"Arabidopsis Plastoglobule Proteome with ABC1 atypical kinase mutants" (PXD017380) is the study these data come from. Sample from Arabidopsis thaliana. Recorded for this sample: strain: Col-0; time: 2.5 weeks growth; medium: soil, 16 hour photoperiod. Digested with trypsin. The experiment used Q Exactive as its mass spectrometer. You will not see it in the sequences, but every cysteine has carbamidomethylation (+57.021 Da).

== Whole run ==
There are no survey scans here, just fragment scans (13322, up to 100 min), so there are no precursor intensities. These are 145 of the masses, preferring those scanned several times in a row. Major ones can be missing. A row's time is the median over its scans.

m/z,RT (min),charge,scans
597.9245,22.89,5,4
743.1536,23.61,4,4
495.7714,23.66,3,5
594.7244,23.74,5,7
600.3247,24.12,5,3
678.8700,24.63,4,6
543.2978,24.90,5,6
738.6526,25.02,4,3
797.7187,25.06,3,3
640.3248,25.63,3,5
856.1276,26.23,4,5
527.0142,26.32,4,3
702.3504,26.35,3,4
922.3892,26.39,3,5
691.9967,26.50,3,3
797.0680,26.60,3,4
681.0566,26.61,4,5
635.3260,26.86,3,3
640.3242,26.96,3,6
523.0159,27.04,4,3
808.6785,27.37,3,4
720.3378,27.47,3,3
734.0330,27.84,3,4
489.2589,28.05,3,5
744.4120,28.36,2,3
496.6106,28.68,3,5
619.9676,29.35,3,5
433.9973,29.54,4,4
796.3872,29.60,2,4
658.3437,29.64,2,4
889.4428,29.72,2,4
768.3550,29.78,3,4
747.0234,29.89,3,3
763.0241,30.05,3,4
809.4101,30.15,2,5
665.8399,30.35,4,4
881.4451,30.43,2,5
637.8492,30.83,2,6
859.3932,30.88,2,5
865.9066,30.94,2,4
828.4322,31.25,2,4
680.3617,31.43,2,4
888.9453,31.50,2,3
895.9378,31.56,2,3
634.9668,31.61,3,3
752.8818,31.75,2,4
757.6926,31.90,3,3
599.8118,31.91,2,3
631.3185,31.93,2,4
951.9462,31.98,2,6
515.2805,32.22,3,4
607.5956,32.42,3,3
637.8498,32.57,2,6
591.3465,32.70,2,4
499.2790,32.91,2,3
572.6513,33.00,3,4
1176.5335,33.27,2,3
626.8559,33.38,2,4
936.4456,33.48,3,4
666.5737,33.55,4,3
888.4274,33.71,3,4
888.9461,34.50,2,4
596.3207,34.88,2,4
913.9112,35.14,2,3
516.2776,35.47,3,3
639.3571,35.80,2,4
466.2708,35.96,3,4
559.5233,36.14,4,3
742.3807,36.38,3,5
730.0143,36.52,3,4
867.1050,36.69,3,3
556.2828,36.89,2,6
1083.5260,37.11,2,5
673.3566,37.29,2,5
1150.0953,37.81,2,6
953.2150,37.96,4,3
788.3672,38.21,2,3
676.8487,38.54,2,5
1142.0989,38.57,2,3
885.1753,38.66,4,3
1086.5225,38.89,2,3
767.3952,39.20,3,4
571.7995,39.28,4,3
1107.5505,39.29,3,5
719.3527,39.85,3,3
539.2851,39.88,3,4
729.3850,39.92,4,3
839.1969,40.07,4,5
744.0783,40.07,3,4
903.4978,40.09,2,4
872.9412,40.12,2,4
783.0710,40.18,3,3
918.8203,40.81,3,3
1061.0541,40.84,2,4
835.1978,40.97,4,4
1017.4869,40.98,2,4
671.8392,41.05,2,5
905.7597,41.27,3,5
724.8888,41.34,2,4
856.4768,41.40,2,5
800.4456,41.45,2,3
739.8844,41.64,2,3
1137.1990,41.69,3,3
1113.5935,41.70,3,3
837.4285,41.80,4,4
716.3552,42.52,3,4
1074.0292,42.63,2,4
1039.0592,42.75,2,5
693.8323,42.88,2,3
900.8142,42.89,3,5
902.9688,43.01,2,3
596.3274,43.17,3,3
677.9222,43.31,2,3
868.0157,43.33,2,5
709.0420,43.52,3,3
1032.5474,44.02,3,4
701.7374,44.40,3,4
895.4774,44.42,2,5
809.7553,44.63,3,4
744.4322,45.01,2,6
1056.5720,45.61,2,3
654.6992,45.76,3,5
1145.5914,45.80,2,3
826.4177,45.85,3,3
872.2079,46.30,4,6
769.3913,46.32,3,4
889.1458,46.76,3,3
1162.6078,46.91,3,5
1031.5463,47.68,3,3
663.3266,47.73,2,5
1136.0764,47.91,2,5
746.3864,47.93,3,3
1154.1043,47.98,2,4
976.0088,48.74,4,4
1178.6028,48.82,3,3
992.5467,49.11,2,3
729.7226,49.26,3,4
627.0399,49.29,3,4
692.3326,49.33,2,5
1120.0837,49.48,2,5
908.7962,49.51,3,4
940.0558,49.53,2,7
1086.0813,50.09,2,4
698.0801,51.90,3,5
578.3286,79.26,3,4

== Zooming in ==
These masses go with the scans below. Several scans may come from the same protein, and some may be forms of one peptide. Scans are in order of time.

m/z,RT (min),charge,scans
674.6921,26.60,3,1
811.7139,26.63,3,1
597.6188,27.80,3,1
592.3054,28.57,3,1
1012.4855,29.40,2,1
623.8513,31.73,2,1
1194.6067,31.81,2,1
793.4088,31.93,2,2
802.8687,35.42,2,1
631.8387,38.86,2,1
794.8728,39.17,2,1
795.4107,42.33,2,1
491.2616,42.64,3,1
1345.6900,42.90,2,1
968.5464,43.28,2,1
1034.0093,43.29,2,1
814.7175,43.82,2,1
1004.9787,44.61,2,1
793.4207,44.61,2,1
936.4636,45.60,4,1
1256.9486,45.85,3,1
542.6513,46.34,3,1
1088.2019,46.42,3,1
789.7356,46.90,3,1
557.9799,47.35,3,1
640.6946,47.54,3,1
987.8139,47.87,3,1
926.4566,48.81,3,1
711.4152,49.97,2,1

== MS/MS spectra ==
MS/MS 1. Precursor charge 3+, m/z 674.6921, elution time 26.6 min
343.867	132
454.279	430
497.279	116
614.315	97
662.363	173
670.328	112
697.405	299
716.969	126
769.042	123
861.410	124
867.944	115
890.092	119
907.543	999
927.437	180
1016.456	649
Top hit: LKDQEADSEVPITVNHVK
Confidence: probable, 90%
Next best: none
Marked peaks:
mz,ion
907.543,y8
1016.456,b9
454.279,y8^2+
697.405,y6
662.363,int. PITVNH
497.279,y4
614.315,b5

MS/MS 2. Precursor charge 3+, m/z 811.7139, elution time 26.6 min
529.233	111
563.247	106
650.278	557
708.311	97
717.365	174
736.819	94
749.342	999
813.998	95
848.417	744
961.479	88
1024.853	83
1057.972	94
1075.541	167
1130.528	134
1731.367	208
Top hit: GDEQVKEESGANNGGLVVSGDESR
Confidence: probable, 90%
Next best: none
Marked peaks:
mz,ion
749.342,y7
848.417,y8
650.278,y6
1075.541,y11
529.233,b5
563.247,y5
708.311,b14^2+
736.819,b15^2+

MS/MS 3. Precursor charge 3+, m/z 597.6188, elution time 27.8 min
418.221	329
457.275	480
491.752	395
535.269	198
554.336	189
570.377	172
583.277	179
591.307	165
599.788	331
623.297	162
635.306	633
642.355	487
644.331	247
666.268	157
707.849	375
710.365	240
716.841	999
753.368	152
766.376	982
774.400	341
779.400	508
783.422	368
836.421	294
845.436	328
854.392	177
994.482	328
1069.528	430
Top hit: CVVYAESHDQALVGDK
Confidence: probable, 90%
Next best: none
Marked peaks:
mz,ion
716.841,y13^2+
766.376,y14^2+
635.306,y12^2+
1069.528,y10
491.752,y9^2+
599.788,y11^2+
845.436,y8
535.269,y10^2+

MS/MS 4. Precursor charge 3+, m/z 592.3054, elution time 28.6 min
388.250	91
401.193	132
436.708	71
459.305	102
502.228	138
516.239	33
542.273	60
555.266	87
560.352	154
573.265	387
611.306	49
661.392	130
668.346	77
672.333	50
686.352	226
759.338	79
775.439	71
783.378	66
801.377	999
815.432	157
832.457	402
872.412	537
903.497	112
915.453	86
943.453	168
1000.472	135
Top hit: ERTDALDAAGNTTAAIGK
Confidence: secure, 99%
Next best: none
Marked peaks:
mz,ion
801.377,b7
872.412,b8
832.457,y9
573.265,b5
686.352,b6
943.453,b9
815.432,y9-NH3
560.352,y6
502.228,b4
1000.472,b10
401.193,b7^2+
661.392,y7
903.497,y10
388.250,y4
915.453,a9
668.346,b6-H2O
775.439,y8
436.708,b8^2+
783.378,b7-H2O

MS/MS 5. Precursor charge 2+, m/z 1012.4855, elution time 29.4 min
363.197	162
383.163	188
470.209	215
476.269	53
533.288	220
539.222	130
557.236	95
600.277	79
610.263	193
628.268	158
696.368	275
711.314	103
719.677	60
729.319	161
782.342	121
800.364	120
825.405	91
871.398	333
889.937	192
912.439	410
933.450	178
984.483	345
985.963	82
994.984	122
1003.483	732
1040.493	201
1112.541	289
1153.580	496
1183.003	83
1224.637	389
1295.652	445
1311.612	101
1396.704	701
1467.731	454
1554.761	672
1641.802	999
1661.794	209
Top hit: ASSHSSATAALQSEYGLSEK
Confidence: secure, 99%
Next best: none
Marked peaks:
mz,ion
1641.802,y16
1003.483,parent-H2O^2+
1396.704,y13
1554.761,y15
1153.580,y10
1467.731,y14
1295.652,y12
912.439,y8
984.483,b11
871.398,b10
1112.541,b12
696.368,y6
533.288,y5
1661.794,b17
1040.493,y9
610.263,b7-H2O
889.937,y17^2+
383.163,b4
933.450,y18^2+
729.319,b8
628.268,b7
539.222,b6-H2O
782.342,b9-H2O
800.364,b9
711.314,b8-H2O
557.236,b6
825.405,y7
600.277,b13^2+
476.269,y4

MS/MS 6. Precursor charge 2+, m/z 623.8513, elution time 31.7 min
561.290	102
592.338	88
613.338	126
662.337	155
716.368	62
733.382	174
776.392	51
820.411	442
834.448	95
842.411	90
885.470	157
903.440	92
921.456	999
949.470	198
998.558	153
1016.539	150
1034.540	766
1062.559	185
Top hit: VLITSATLDGEK
Confidence: secure, 99%
Next best: none
Marked peaks:
mz,ion
921.456,y9
1034.540,y10
820.411,y8
733.382,y7
662.337,y6
1016.539,y10-H2O
561.290,y5
903.440,y9-H2O

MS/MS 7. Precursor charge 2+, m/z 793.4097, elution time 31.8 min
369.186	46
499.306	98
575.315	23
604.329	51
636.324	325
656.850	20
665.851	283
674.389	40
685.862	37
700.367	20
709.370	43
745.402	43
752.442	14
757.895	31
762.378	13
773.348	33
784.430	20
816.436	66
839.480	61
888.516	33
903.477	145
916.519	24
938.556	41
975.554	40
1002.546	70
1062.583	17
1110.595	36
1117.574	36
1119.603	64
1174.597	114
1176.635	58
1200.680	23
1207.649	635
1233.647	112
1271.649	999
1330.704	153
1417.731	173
Top hit: APSPGGGSSTIVTLADR
Confidence: probable, 90%
Next best: none
Marked peaks:
mz,ion
1207.649,b14-H2O
665.851,y14^2+
1417.731,y15
1330.704,y14
1233.647,y13
1119.603,y11
1176.635,y12
709.370,y15^2+
975.554,y9
674.389,y6
888.516,y8
757.895,y16^2+
575.315,y5
656.850,y14-H2O^2+
700.367,y15-H2O^2+
1062.583,y10

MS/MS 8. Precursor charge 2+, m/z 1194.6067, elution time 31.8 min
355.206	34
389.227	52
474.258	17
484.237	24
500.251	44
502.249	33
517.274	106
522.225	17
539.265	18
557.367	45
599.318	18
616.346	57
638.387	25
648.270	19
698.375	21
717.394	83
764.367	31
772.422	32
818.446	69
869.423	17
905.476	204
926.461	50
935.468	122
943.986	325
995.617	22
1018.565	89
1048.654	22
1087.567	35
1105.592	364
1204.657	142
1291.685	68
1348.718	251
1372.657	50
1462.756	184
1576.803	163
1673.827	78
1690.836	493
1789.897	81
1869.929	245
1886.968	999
Top hit: ATSLEPVNNNGSVSLSTTVQNQK
Confidence: secure, 99%
Next best: none
Marked peaks:
mz,ion
1886.968,y18
1690.836,y16
1105.592,y10
943.986,y18^2+
1348.718,y13
1869.929,y18-NH3
905.476,y8
1462.756,y14
1576.803,y15
1204.657,y11
935.468,y18-NH3^2+
517.274,y4
1018.565,y9
717.394,y6
1789.897,y17
1673.827,y16-NH3
818.446,y7
1291.685,y12
616.346,y5
926.461,b9
500.251,y4-NH3
1087.567,y10-H2O
502.249,b5
484.237,b5-H2O
698.375,b7
599.318,y5-NH3
474.258,a5

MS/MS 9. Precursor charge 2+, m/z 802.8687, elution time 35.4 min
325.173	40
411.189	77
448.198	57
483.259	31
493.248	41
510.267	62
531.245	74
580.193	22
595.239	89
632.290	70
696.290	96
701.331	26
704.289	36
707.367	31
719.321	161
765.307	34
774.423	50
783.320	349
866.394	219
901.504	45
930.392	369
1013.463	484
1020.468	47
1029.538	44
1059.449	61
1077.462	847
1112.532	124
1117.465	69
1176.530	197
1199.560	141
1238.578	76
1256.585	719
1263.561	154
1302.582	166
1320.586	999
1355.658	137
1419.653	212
Top hit: NAVGSVFFSTM(ox)EDGK
Confidence: secure, 99%
Next best: none
Marked peaks:
mz,ion
1320.586,y12
1077.462,y9
1256.585,y12-CH4SO
1013.463,y9-CH4SO
930.392,y8
783.320,y7
866.394,y8-CH4SO
1419.653,y13
1176.530,y10
1302.582,y12-H2O
719.321,y7-CH4SO
1263.561,y11
1199.560,y11-CH4SO
1355.658,y13-CH4SO
1112.532,y10-CH4SO
696.290,y6
595.239,y5
531.245,y5-CH4SO
632.290,y11^2+
510.267,b6-H2O
1059.449,y9-H2O
765.307,y7-H2O
701.331,y13-H2O^2+

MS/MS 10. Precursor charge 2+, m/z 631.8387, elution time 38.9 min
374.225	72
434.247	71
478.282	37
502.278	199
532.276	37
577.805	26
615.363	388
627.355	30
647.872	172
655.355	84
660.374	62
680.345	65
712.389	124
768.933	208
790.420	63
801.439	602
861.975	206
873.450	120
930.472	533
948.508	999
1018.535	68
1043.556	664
Top hit: GSGIFWLQQAR
Confidence: probable, 90%
Next best: none
Marked peaks:
mz,ion
948.508,y7
801.439,y6
615.363,y5
502.278,y4

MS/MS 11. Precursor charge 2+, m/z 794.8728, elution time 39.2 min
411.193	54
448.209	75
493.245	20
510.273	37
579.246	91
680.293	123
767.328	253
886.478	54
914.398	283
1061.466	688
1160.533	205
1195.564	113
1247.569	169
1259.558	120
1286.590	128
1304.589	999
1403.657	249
Compared with scan 9, this peptide measures about 15.99 Da lighter. Moved by the same mass: scan 9's y5 to 579.246, y6 to 680.293, y7 to 767.328, y8 to 914.398, y9 to 1061.466.
Top hit: NAVGSVFFSTMEDGK
Confidence: secure, 99%
Next best: none
Marked peaks:
mz,ion
1304.589,y12
1061.466,y9
914.398,y8
767.328,y7
1403.657,y13
1160.533,y10
1247.569,y11
1286.590,y12-H2O
680.293,y6
579.246,y5
448.209,y4
510.273,b6-H2O

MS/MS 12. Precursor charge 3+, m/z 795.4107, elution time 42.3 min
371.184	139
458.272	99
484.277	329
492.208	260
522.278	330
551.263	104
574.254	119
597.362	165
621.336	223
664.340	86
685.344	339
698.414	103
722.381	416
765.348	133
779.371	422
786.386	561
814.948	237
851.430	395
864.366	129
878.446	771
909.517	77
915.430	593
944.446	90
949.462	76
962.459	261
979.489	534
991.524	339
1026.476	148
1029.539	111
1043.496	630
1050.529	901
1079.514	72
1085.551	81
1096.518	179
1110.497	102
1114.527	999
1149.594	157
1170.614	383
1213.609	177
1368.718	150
Top hit: LIQEITASANEVAQETYSLM(ox)R via the M+1 peak
Confidence: probable, 90%
Next best: none
Marked peaks:
mz,ion
1114.527,y9
1050.529,y9-CH4SO
1043.496,y8
915.430,y7
786.386,y6
979.489,y8-CH4SO
851.430,y7-CH4SO
1170.614,b11
685.344,y5
522.278,y4
484.277,b4
621.336,y5-CH4SO
1096.518,y9-H2O
1213.609,y10
597.362,b5
1149.594,y10-CH4SO
1026.476,y8-NH3
698.414,b6
458.272,y4-CH4SO
909.517,b9-H2O

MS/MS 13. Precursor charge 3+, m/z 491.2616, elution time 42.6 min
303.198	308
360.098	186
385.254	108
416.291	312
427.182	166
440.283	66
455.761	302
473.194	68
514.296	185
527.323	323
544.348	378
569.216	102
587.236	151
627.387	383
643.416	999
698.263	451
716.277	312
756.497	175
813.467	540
Top hit: EDDLNEIVQLVGK
Confidence: secure, 99%
Next best: none
Marked peaks:
mz,ion
643.416,y6
698.263,b6-H2O
544.348,y5
527.323,y5-NH3
416.291,y4
716.277,b6
303.198,y3
360.098,b3
756.497,y7
587.236,b5
569.216,b5-H2O
473.194,b4

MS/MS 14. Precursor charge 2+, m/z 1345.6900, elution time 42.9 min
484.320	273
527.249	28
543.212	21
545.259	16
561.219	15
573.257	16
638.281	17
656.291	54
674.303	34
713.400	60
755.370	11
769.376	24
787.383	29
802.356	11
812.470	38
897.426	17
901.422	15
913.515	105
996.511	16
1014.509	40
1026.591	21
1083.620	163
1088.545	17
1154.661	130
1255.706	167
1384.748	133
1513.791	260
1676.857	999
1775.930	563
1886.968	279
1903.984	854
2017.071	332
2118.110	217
Top hit: LEGDSATIQVYEETAGLTVNDPVLR
Confidence: secure, 99%
Next best: none
Marked peaks:
mz,ion
1676.857,y15
1903.984,y17
1775.930,y16
2017.071,y18
1886.968,y17-NH3
484.320,y4
1513.791,y14
2118.110,y19
1255.706,y12
1083.620,y10
1384.748,y13
1154.661,y11
913.515,y8
713.400,y6
656.291,b7-H2O
1014.509,b10
812.470,y7
674.303,b7
787.383,b8
769.376,b8-H2O
1026.591,y9
897.426,b9-H2O
996.511,b10-H2O
573.257,b6
545.259,a6

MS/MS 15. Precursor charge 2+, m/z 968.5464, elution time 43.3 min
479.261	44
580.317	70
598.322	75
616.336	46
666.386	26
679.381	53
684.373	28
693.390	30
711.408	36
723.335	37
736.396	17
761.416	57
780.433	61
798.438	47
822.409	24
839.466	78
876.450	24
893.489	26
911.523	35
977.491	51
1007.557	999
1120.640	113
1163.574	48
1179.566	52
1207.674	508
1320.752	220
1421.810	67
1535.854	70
Top hit: SLLSNTISLPAPLIEDPR
Confidence: probable, 90%
Next best: none
Marked peaks:
mz,ion
1007.557,y9
1207.674,y11
1320.752,y12
1120.640,y10
839.466,y7
598.322,b6-H2O
1535.854,y14
1421.810,y13
798.438,b8-H2O
616.336,b6
711.408,y13^2+
911.523,b9-H2O

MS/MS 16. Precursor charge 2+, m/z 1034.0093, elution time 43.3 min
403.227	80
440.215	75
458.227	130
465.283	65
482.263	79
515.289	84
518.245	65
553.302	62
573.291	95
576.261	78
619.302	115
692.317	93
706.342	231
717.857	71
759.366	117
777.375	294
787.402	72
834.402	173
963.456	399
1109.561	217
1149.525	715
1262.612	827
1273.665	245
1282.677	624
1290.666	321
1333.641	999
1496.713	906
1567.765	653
Top hit: IGSLEAYAIDAWASTDQQK
Confidence: secure, 99%
Next best: none
Marked peaks:
mz,ion
1333.641,y12
1496.713,y13
1262.612,y11
1149.525,y10
1567.765,y14
963.456,y8
777.375,y7
706.342,y6
759.366,y7-H2O
619.302,y5
403.227,y3
482.263,b5-H2O
787.402,b8-H2O
553.302,b6-H2O

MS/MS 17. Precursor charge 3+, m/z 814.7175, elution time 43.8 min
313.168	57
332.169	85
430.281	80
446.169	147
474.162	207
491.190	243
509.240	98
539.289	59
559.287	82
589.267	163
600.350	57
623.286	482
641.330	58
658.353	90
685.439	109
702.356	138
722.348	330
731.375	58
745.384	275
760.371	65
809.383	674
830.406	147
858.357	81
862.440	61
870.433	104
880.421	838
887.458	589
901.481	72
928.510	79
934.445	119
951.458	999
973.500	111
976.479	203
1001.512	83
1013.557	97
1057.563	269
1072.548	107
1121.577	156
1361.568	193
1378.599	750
Top hit: GGDNFPFSAGELEGIAASVNM(ox)QSK
Confidence: probable, 90%
Next best: none
Marked peaks:
mz,ion
951.458,y9
880.421,y8
1378.599,b14
809.383,y7
887.458,y9-CH4SO
623.286,y5
722.348,y6
745.384,y7-CH4SO
1057.563,y11-CH4SO
491.190,b5
474.162,b5-NH3
976.479,y19^2+
1361.568,b14-NH3
589.267,int. PFSAGE
1121.577,y11
934.445,y9-NH3
509.240,y4
658.353,y6-CH4SO
559.287,y5-CH4SO

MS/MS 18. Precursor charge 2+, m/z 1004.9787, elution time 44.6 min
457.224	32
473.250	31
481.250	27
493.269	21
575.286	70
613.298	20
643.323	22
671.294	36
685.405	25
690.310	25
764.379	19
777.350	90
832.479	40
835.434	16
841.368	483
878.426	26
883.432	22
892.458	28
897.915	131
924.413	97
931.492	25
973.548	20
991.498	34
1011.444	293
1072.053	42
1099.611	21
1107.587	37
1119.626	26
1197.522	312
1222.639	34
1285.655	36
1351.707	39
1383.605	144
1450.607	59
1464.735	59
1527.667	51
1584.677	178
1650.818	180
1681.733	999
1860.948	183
Top hit: TILPGGSWWSFSDEVDGR
Confidence: secure, 99%
Next best: none
Marked peaks:
mz,ion
1681.733,y15
841.368,y15^2+
1197.522,y10
1011.444,y9
1584.677,y14
1383.605,y11
897.915,y16^2+
924.413,y8
777.350,y7
575.286,y5
1527.667,y13
671.294,int. PGGSWW
690.310,y6

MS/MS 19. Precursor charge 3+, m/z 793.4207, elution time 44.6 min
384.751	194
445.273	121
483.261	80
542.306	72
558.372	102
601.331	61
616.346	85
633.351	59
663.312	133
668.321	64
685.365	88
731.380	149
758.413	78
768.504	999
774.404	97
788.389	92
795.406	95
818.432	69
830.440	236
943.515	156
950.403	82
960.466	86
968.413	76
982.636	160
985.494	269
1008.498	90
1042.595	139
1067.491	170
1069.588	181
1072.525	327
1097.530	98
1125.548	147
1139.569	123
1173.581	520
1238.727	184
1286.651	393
Top hit: DAGFETM(ox)TVVQEATLPIILQGK via the M+1 peak
Confidence: probable, 90%
Next best: none
Marked peaks:
mz,ion
768.504,y7
384.751,y7^2+
1067.491,b10
982.636,y9
445.273,y4
558.372,y5
950.403,b9-H2O
968.413,b9

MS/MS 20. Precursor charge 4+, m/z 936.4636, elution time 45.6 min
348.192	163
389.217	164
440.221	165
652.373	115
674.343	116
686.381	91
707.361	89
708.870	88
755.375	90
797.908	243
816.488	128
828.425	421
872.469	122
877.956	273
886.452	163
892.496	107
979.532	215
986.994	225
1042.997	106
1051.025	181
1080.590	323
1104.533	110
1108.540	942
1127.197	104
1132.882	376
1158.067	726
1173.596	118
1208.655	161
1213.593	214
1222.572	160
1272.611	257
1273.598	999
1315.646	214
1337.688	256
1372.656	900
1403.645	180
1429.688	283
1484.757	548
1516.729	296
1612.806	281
Top hit: AYIPVDQVINGEEVDQW(diox)VEILDNDRNPIQGGSK
Confidence: uncertain, 40%
Next best: none of these - uncertain, 60%
Marked peaks:
mz,ion
1108.540,y19^2+
1372.656,y24^2+
1158.067,y20^2+
828.425,y15^2+
877.956,y16^2+
986.994,y17^2+
1315.646,y23^2+
1213.593,y21-H2O^2+
1051.025,y18^2+
348.192,b3
886.452,b8
1222.572,y21^2+
652.373,int. PVDQVI
686.381,y7
755.375,y14-NH3^2+
707.361,y13^2+

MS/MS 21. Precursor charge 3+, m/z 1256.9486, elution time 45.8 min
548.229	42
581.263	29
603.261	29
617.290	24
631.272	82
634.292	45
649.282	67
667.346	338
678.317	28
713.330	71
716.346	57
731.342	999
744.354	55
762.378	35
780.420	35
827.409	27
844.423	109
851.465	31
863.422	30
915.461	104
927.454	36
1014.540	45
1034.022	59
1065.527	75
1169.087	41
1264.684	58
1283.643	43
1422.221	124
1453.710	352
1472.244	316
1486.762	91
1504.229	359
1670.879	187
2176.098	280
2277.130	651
Top hit: FVEGDTITGGDLYATVFENTLM(ox)NHLVALPPDAM(ox)GK
Confidence: probable, 90%
Next best: none
Marked peaks:
mz,ion
731.342,y7
1504.229,y28^2+
1453.710,y27^2+
667.346,y7-CH4SO
1472.244,y28-CH4SO^2+
844.423,y8
915.461,y9
631.272,b6-H2O
1065.527,y19^2+
713.330,y7-H2O
649.282,b6
1264.684,y12
744.354,b7-H2O
634.292,y6
1014.540,y10
548.229,b5
927.454,y17^2+
762.378,b7
851.465,y9-CH4SO
863.422,b8
827.409,y8-NH3

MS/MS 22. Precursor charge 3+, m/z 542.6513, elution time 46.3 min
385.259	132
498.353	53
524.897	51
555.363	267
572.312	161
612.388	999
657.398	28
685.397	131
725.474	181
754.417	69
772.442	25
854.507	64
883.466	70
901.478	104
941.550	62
Top hit: TM(ox)LPLLSELGGIIPR
Confidence: secure, 99%
Next best: none
Marked peaks:
mz,ion
612.388,y6
555.363,y5
725.474,y7
572.312,b5
385.259,y3
685.397,b6
901.478,b8
883.466,b8-H2O
754.417,b7-H2O
854.507,y8
941.550,y9
498.353,y4
772.442,b7

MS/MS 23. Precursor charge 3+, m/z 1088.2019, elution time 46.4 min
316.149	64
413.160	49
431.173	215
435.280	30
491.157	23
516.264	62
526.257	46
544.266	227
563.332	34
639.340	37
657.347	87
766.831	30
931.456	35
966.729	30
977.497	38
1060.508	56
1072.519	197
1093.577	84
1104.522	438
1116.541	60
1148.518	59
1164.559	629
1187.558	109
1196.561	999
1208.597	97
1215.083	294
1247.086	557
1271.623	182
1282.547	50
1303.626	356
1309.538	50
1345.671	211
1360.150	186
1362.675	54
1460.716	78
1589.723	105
Top hit: DLSDIIITPSPVM(ox)FQEDHDVW(diox)NVQLFR
Confidence: favoured, 80%
Next best: DLSDIIITPSP(ox)VMFQEDHDVW(diox)NVQLFR - outside chance, 5%; none of these - outside chance, 15%
Marked peaks for the leading candidate:
mz,ion
1196.561,y19^2+
1164.559,y19-CH4SO^2+
1247.086,y20^2+
1104.522,y17^2+
1303.626,y21^2+
1215.083,y20-CH4SO^2+
544.266,b5
431.173,b4
1345.671,y10
1072.519,y17-CH4SO^2+
1360.150,y22^2+
1271.623,y21-CH4SO^2+
1187.558,y19-H2O^2+
1589.723,y12
1208.597,y9
657.347,b6
1093.577,y8
1460.716,y11
316.149,b3
516.264,a5
413.160,b4-H2O
526.257,b5-H2O
977.497,y7-NH3
639.340,b6-H2O
563.332,y4

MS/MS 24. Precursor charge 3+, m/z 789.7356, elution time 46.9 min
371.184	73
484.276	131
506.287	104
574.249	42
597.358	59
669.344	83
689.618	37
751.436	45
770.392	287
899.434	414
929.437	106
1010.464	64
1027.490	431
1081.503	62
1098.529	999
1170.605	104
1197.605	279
Top hit: LIQEITASANEVAQETYSLMR
Confidence: probable, 90%
Next best: none
Marked peaks:
mz,ion
1098.529,y9
1027.490,y8
899.434,y7
770.392,y6
1197.605,y10
484.276,b4
1170.605,b11
669.344,y5
1010.464,y8-NH3
1081.503,y9-NH3
597.358,b5
751.436,b7-H2O

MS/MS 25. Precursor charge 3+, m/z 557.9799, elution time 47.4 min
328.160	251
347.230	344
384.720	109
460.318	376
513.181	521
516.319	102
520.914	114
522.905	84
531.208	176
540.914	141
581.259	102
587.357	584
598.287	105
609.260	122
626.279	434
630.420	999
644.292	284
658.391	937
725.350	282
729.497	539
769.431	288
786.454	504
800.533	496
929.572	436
Top hit: ETENGLVEAVAVLISK
Confidence: secure, 99%
Next best: none
Marked peaks:
mz,ion
630.420,y6
729.497,y7
800.533,y8
929.572,y9
626.279,b6-H2O
460.318,y4
347.230,y3
644.292,b6
725.350,b7-H2O
531.208,b5

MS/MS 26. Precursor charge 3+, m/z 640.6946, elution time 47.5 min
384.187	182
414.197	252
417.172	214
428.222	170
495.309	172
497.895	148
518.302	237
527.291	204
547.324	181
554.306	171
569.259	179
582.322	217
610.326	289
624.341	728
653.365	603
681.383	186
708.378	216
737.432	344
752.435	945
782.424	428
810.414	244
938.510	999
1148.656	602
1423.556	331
Top hit: no confident match

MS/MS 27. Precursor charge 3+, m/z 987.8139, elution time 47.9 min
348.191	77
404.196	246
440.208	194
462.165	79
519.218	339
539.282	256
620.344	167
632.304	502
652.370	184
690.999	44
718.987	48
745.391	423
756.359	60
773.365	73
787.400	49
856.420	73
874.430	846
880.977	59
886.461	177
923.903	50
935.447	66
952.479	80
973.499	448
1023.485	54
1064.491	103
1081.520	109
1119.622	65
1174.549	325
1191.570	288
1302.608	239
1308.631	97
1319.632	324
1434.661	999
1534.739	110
Top hit: AYIPVDQVINGEEVDQW(diox)VEILDNDR
Confidence: probable, 90%
Next best: none
Marked peaks:
mz,ion
1434.661,y11
874.430,y7
632.304,y5
973.499,y8
745.391,y6
519.218,y4
1174.549,y9-NH3
1319.632,y10
1191.570,y9
539.282,int. PVDQV
404.196,y3
1302.608,y10-NH3
652.370,int. PVDQVI
886.461,b8
462.165,int. DQW(diox)
348.191,b3
856.420,y7-H2O
787.400,b7

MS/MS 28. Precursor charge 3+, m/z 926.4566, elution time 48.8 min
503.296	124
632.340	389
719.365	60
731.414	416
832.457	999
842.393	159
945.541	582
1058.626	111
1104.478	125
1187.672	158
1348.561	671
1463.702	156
Top hit: IDLEDQQDFEDLEELLTVEQTVR
Confidence: probable, 90%
Next best: none
Marked peaks:
mz,ion
832.457,y7
1348.561,b11
945.541,y8
731.414,y6
632.340,y5
842.393,b7
1187.672,y10
503.296,y4
1058.626,y9

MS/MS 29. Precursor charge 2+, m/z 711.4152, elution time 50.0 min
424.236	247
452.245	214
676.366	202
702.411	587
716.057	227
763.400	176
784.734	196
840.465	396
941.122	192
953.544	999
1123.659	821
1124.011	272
Top hit: QGLGLLELLFYR
Confidence: probable, 90%
Next best: none
Marked peaks:
mz,ion
953.544,y7
1123.659,y9
702.411,parent-H2O^2+
840.465,y6
452.245,b5-NH3

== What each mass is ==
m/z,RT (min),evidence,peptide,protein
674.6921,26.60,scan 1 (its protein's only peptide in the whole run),LKDQEADSEVPITVNHVK,CYP706A6 (A0A178V0L4) (rests on one peptide)
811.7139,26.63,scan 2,GDEQVKEESGANNGGLVVSGDESR,GYRA
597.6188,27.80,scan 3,CVVYAESHDQALVGDK,SBE2.1
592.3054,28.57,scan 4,ERTDALDAAGNTTAAIGK,AVP1
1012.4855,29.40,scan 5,ASSHSSATAALQSEYGLSEK,GYRA
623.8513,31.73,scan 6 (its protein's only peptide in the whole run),VLITSATLDGEK,At1g27900 (rests on one peptide)
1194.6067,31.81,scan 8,ATSLEPVNNNGSVSLSTTVQNQK,PES1
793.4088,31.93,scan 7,APSPGGGSSTIVTLADR,-
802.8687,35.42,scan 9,NAVGSVFFSTM(ox)EDGK,PES1
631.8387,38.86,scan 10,GSGIFWLQQAR,GATC
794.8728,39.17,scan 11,NAVGSVFFSTMEDGK,PES1
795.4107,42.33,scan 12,LIQEITASANEVAQETYSLM(ox)R via the M+1 peak,ABCB26
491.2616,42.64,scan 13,EDDLNEIVQLVGK,VHA-A
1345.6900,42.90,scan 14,LEGDSATIQVYEETAGLTVNDPVLR,VHA-A
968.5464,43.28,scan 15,SLLSNTISLPAPLIEDPR,GATC
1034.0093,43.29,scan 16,IGSLEAYAIDAWASTDQQK,RNR1
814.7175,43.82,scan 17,GGDNFPFSAGELEGIAASVNM(ox)QSK,RNR1
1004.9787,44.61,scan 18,TILPGGSWWSFSDEVDGR,ABCB26
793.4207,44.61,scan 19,DAGFETM(ox)TVVQEATLPIILQGK via the M+1 peak,RH26
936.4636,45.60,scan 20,AYIPVDQVINGEEVDQW(diox)VEILDNDRNPIQGGSK (only a guess),"PLDALPHA1, if the peptide is right"
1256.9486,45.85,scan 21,FVEGDTITGGDLYATVFENTLM(ox)NHLVALPPDAM(ox)GK,VHA-A
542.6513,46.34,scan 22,TM(ox)LPLLSELGGIIPR,PES1
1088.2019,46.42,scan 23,DLSDIIITPSPVM(ox)FQEDHDVW(diox)NVQLFR (site uncertain),PLDALPHA1
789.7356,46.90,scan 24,LIQEITASANEVAQETYSLMR,ABCB26
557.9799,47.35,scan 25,ETENGLVEAVAVLISK,GATC
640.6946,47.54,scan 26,not assigned,-
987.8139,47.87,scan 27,AYIPVDQVINGEEVDQW(diox)VEILDNDR,PLDALPHA1
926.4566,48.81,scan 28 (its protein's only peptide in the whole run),IDLEDQQDFEDLEELLTVEQTVR,hypothetical protein (A0A7G2E850) (rests on one peptide)
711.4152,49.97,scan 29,QGLGLLELLFYR,GATC

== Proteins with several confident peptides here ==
- Scans 2 and 5: 2 peptides of DNA gyrase subunit A, chloroplastic/mitochondrial (GYRA, Q9CAF6). These scans cover residues 77-100 and 495-514 of its 950 residues.
- Scans 8, 9, 11 and 22: 3 peptides of Phytyl ester synthase 1, chloroplastic (PES1, Q9ZVN2). These scans cover residues 37-59, 287-301 and 419-433 of its 704 residues.
- Scans 10, 15, 25 and 29: 4 peptides of Glutamyl-tRNA(Gln) amidotransferase subunit C, chloroplastic/mitochondrial (GATC, A0A7G2F5J0). These scans cover residues 139-156, 268-283, 489-500 and 543-553 of its 890 residues.
- Scans 12, 18 and 24: 2 peptides of ABC transporter B family member 26, chloroplastic (ABCB26, Q8RY46). These scans cover residues 96-113 and 306-326 of its 700 residues.
- Scans 13, 14 and 21: 3 peptides of V-type proton ATPase catalytic subunit A (VHA-A, O23654). These scans cover residues 60-84, 143-177 and 489-501 of its 623 residues.
- Scans 16 and 17: 2 peptides of Ribonuclease II, chloroplastic/mitochondrial (RNR1, Q6NQJ6). These scans cover residues 313-331 and 695-718 of its 803 residues.
- Scans 23 and 27: 2 peptides of Phospholipase D alpha 1 (PLDALPHA1, Q38882). These scans cover residues 109-133 and 442-468 of its 810 residues. Scan 20 may belong here too.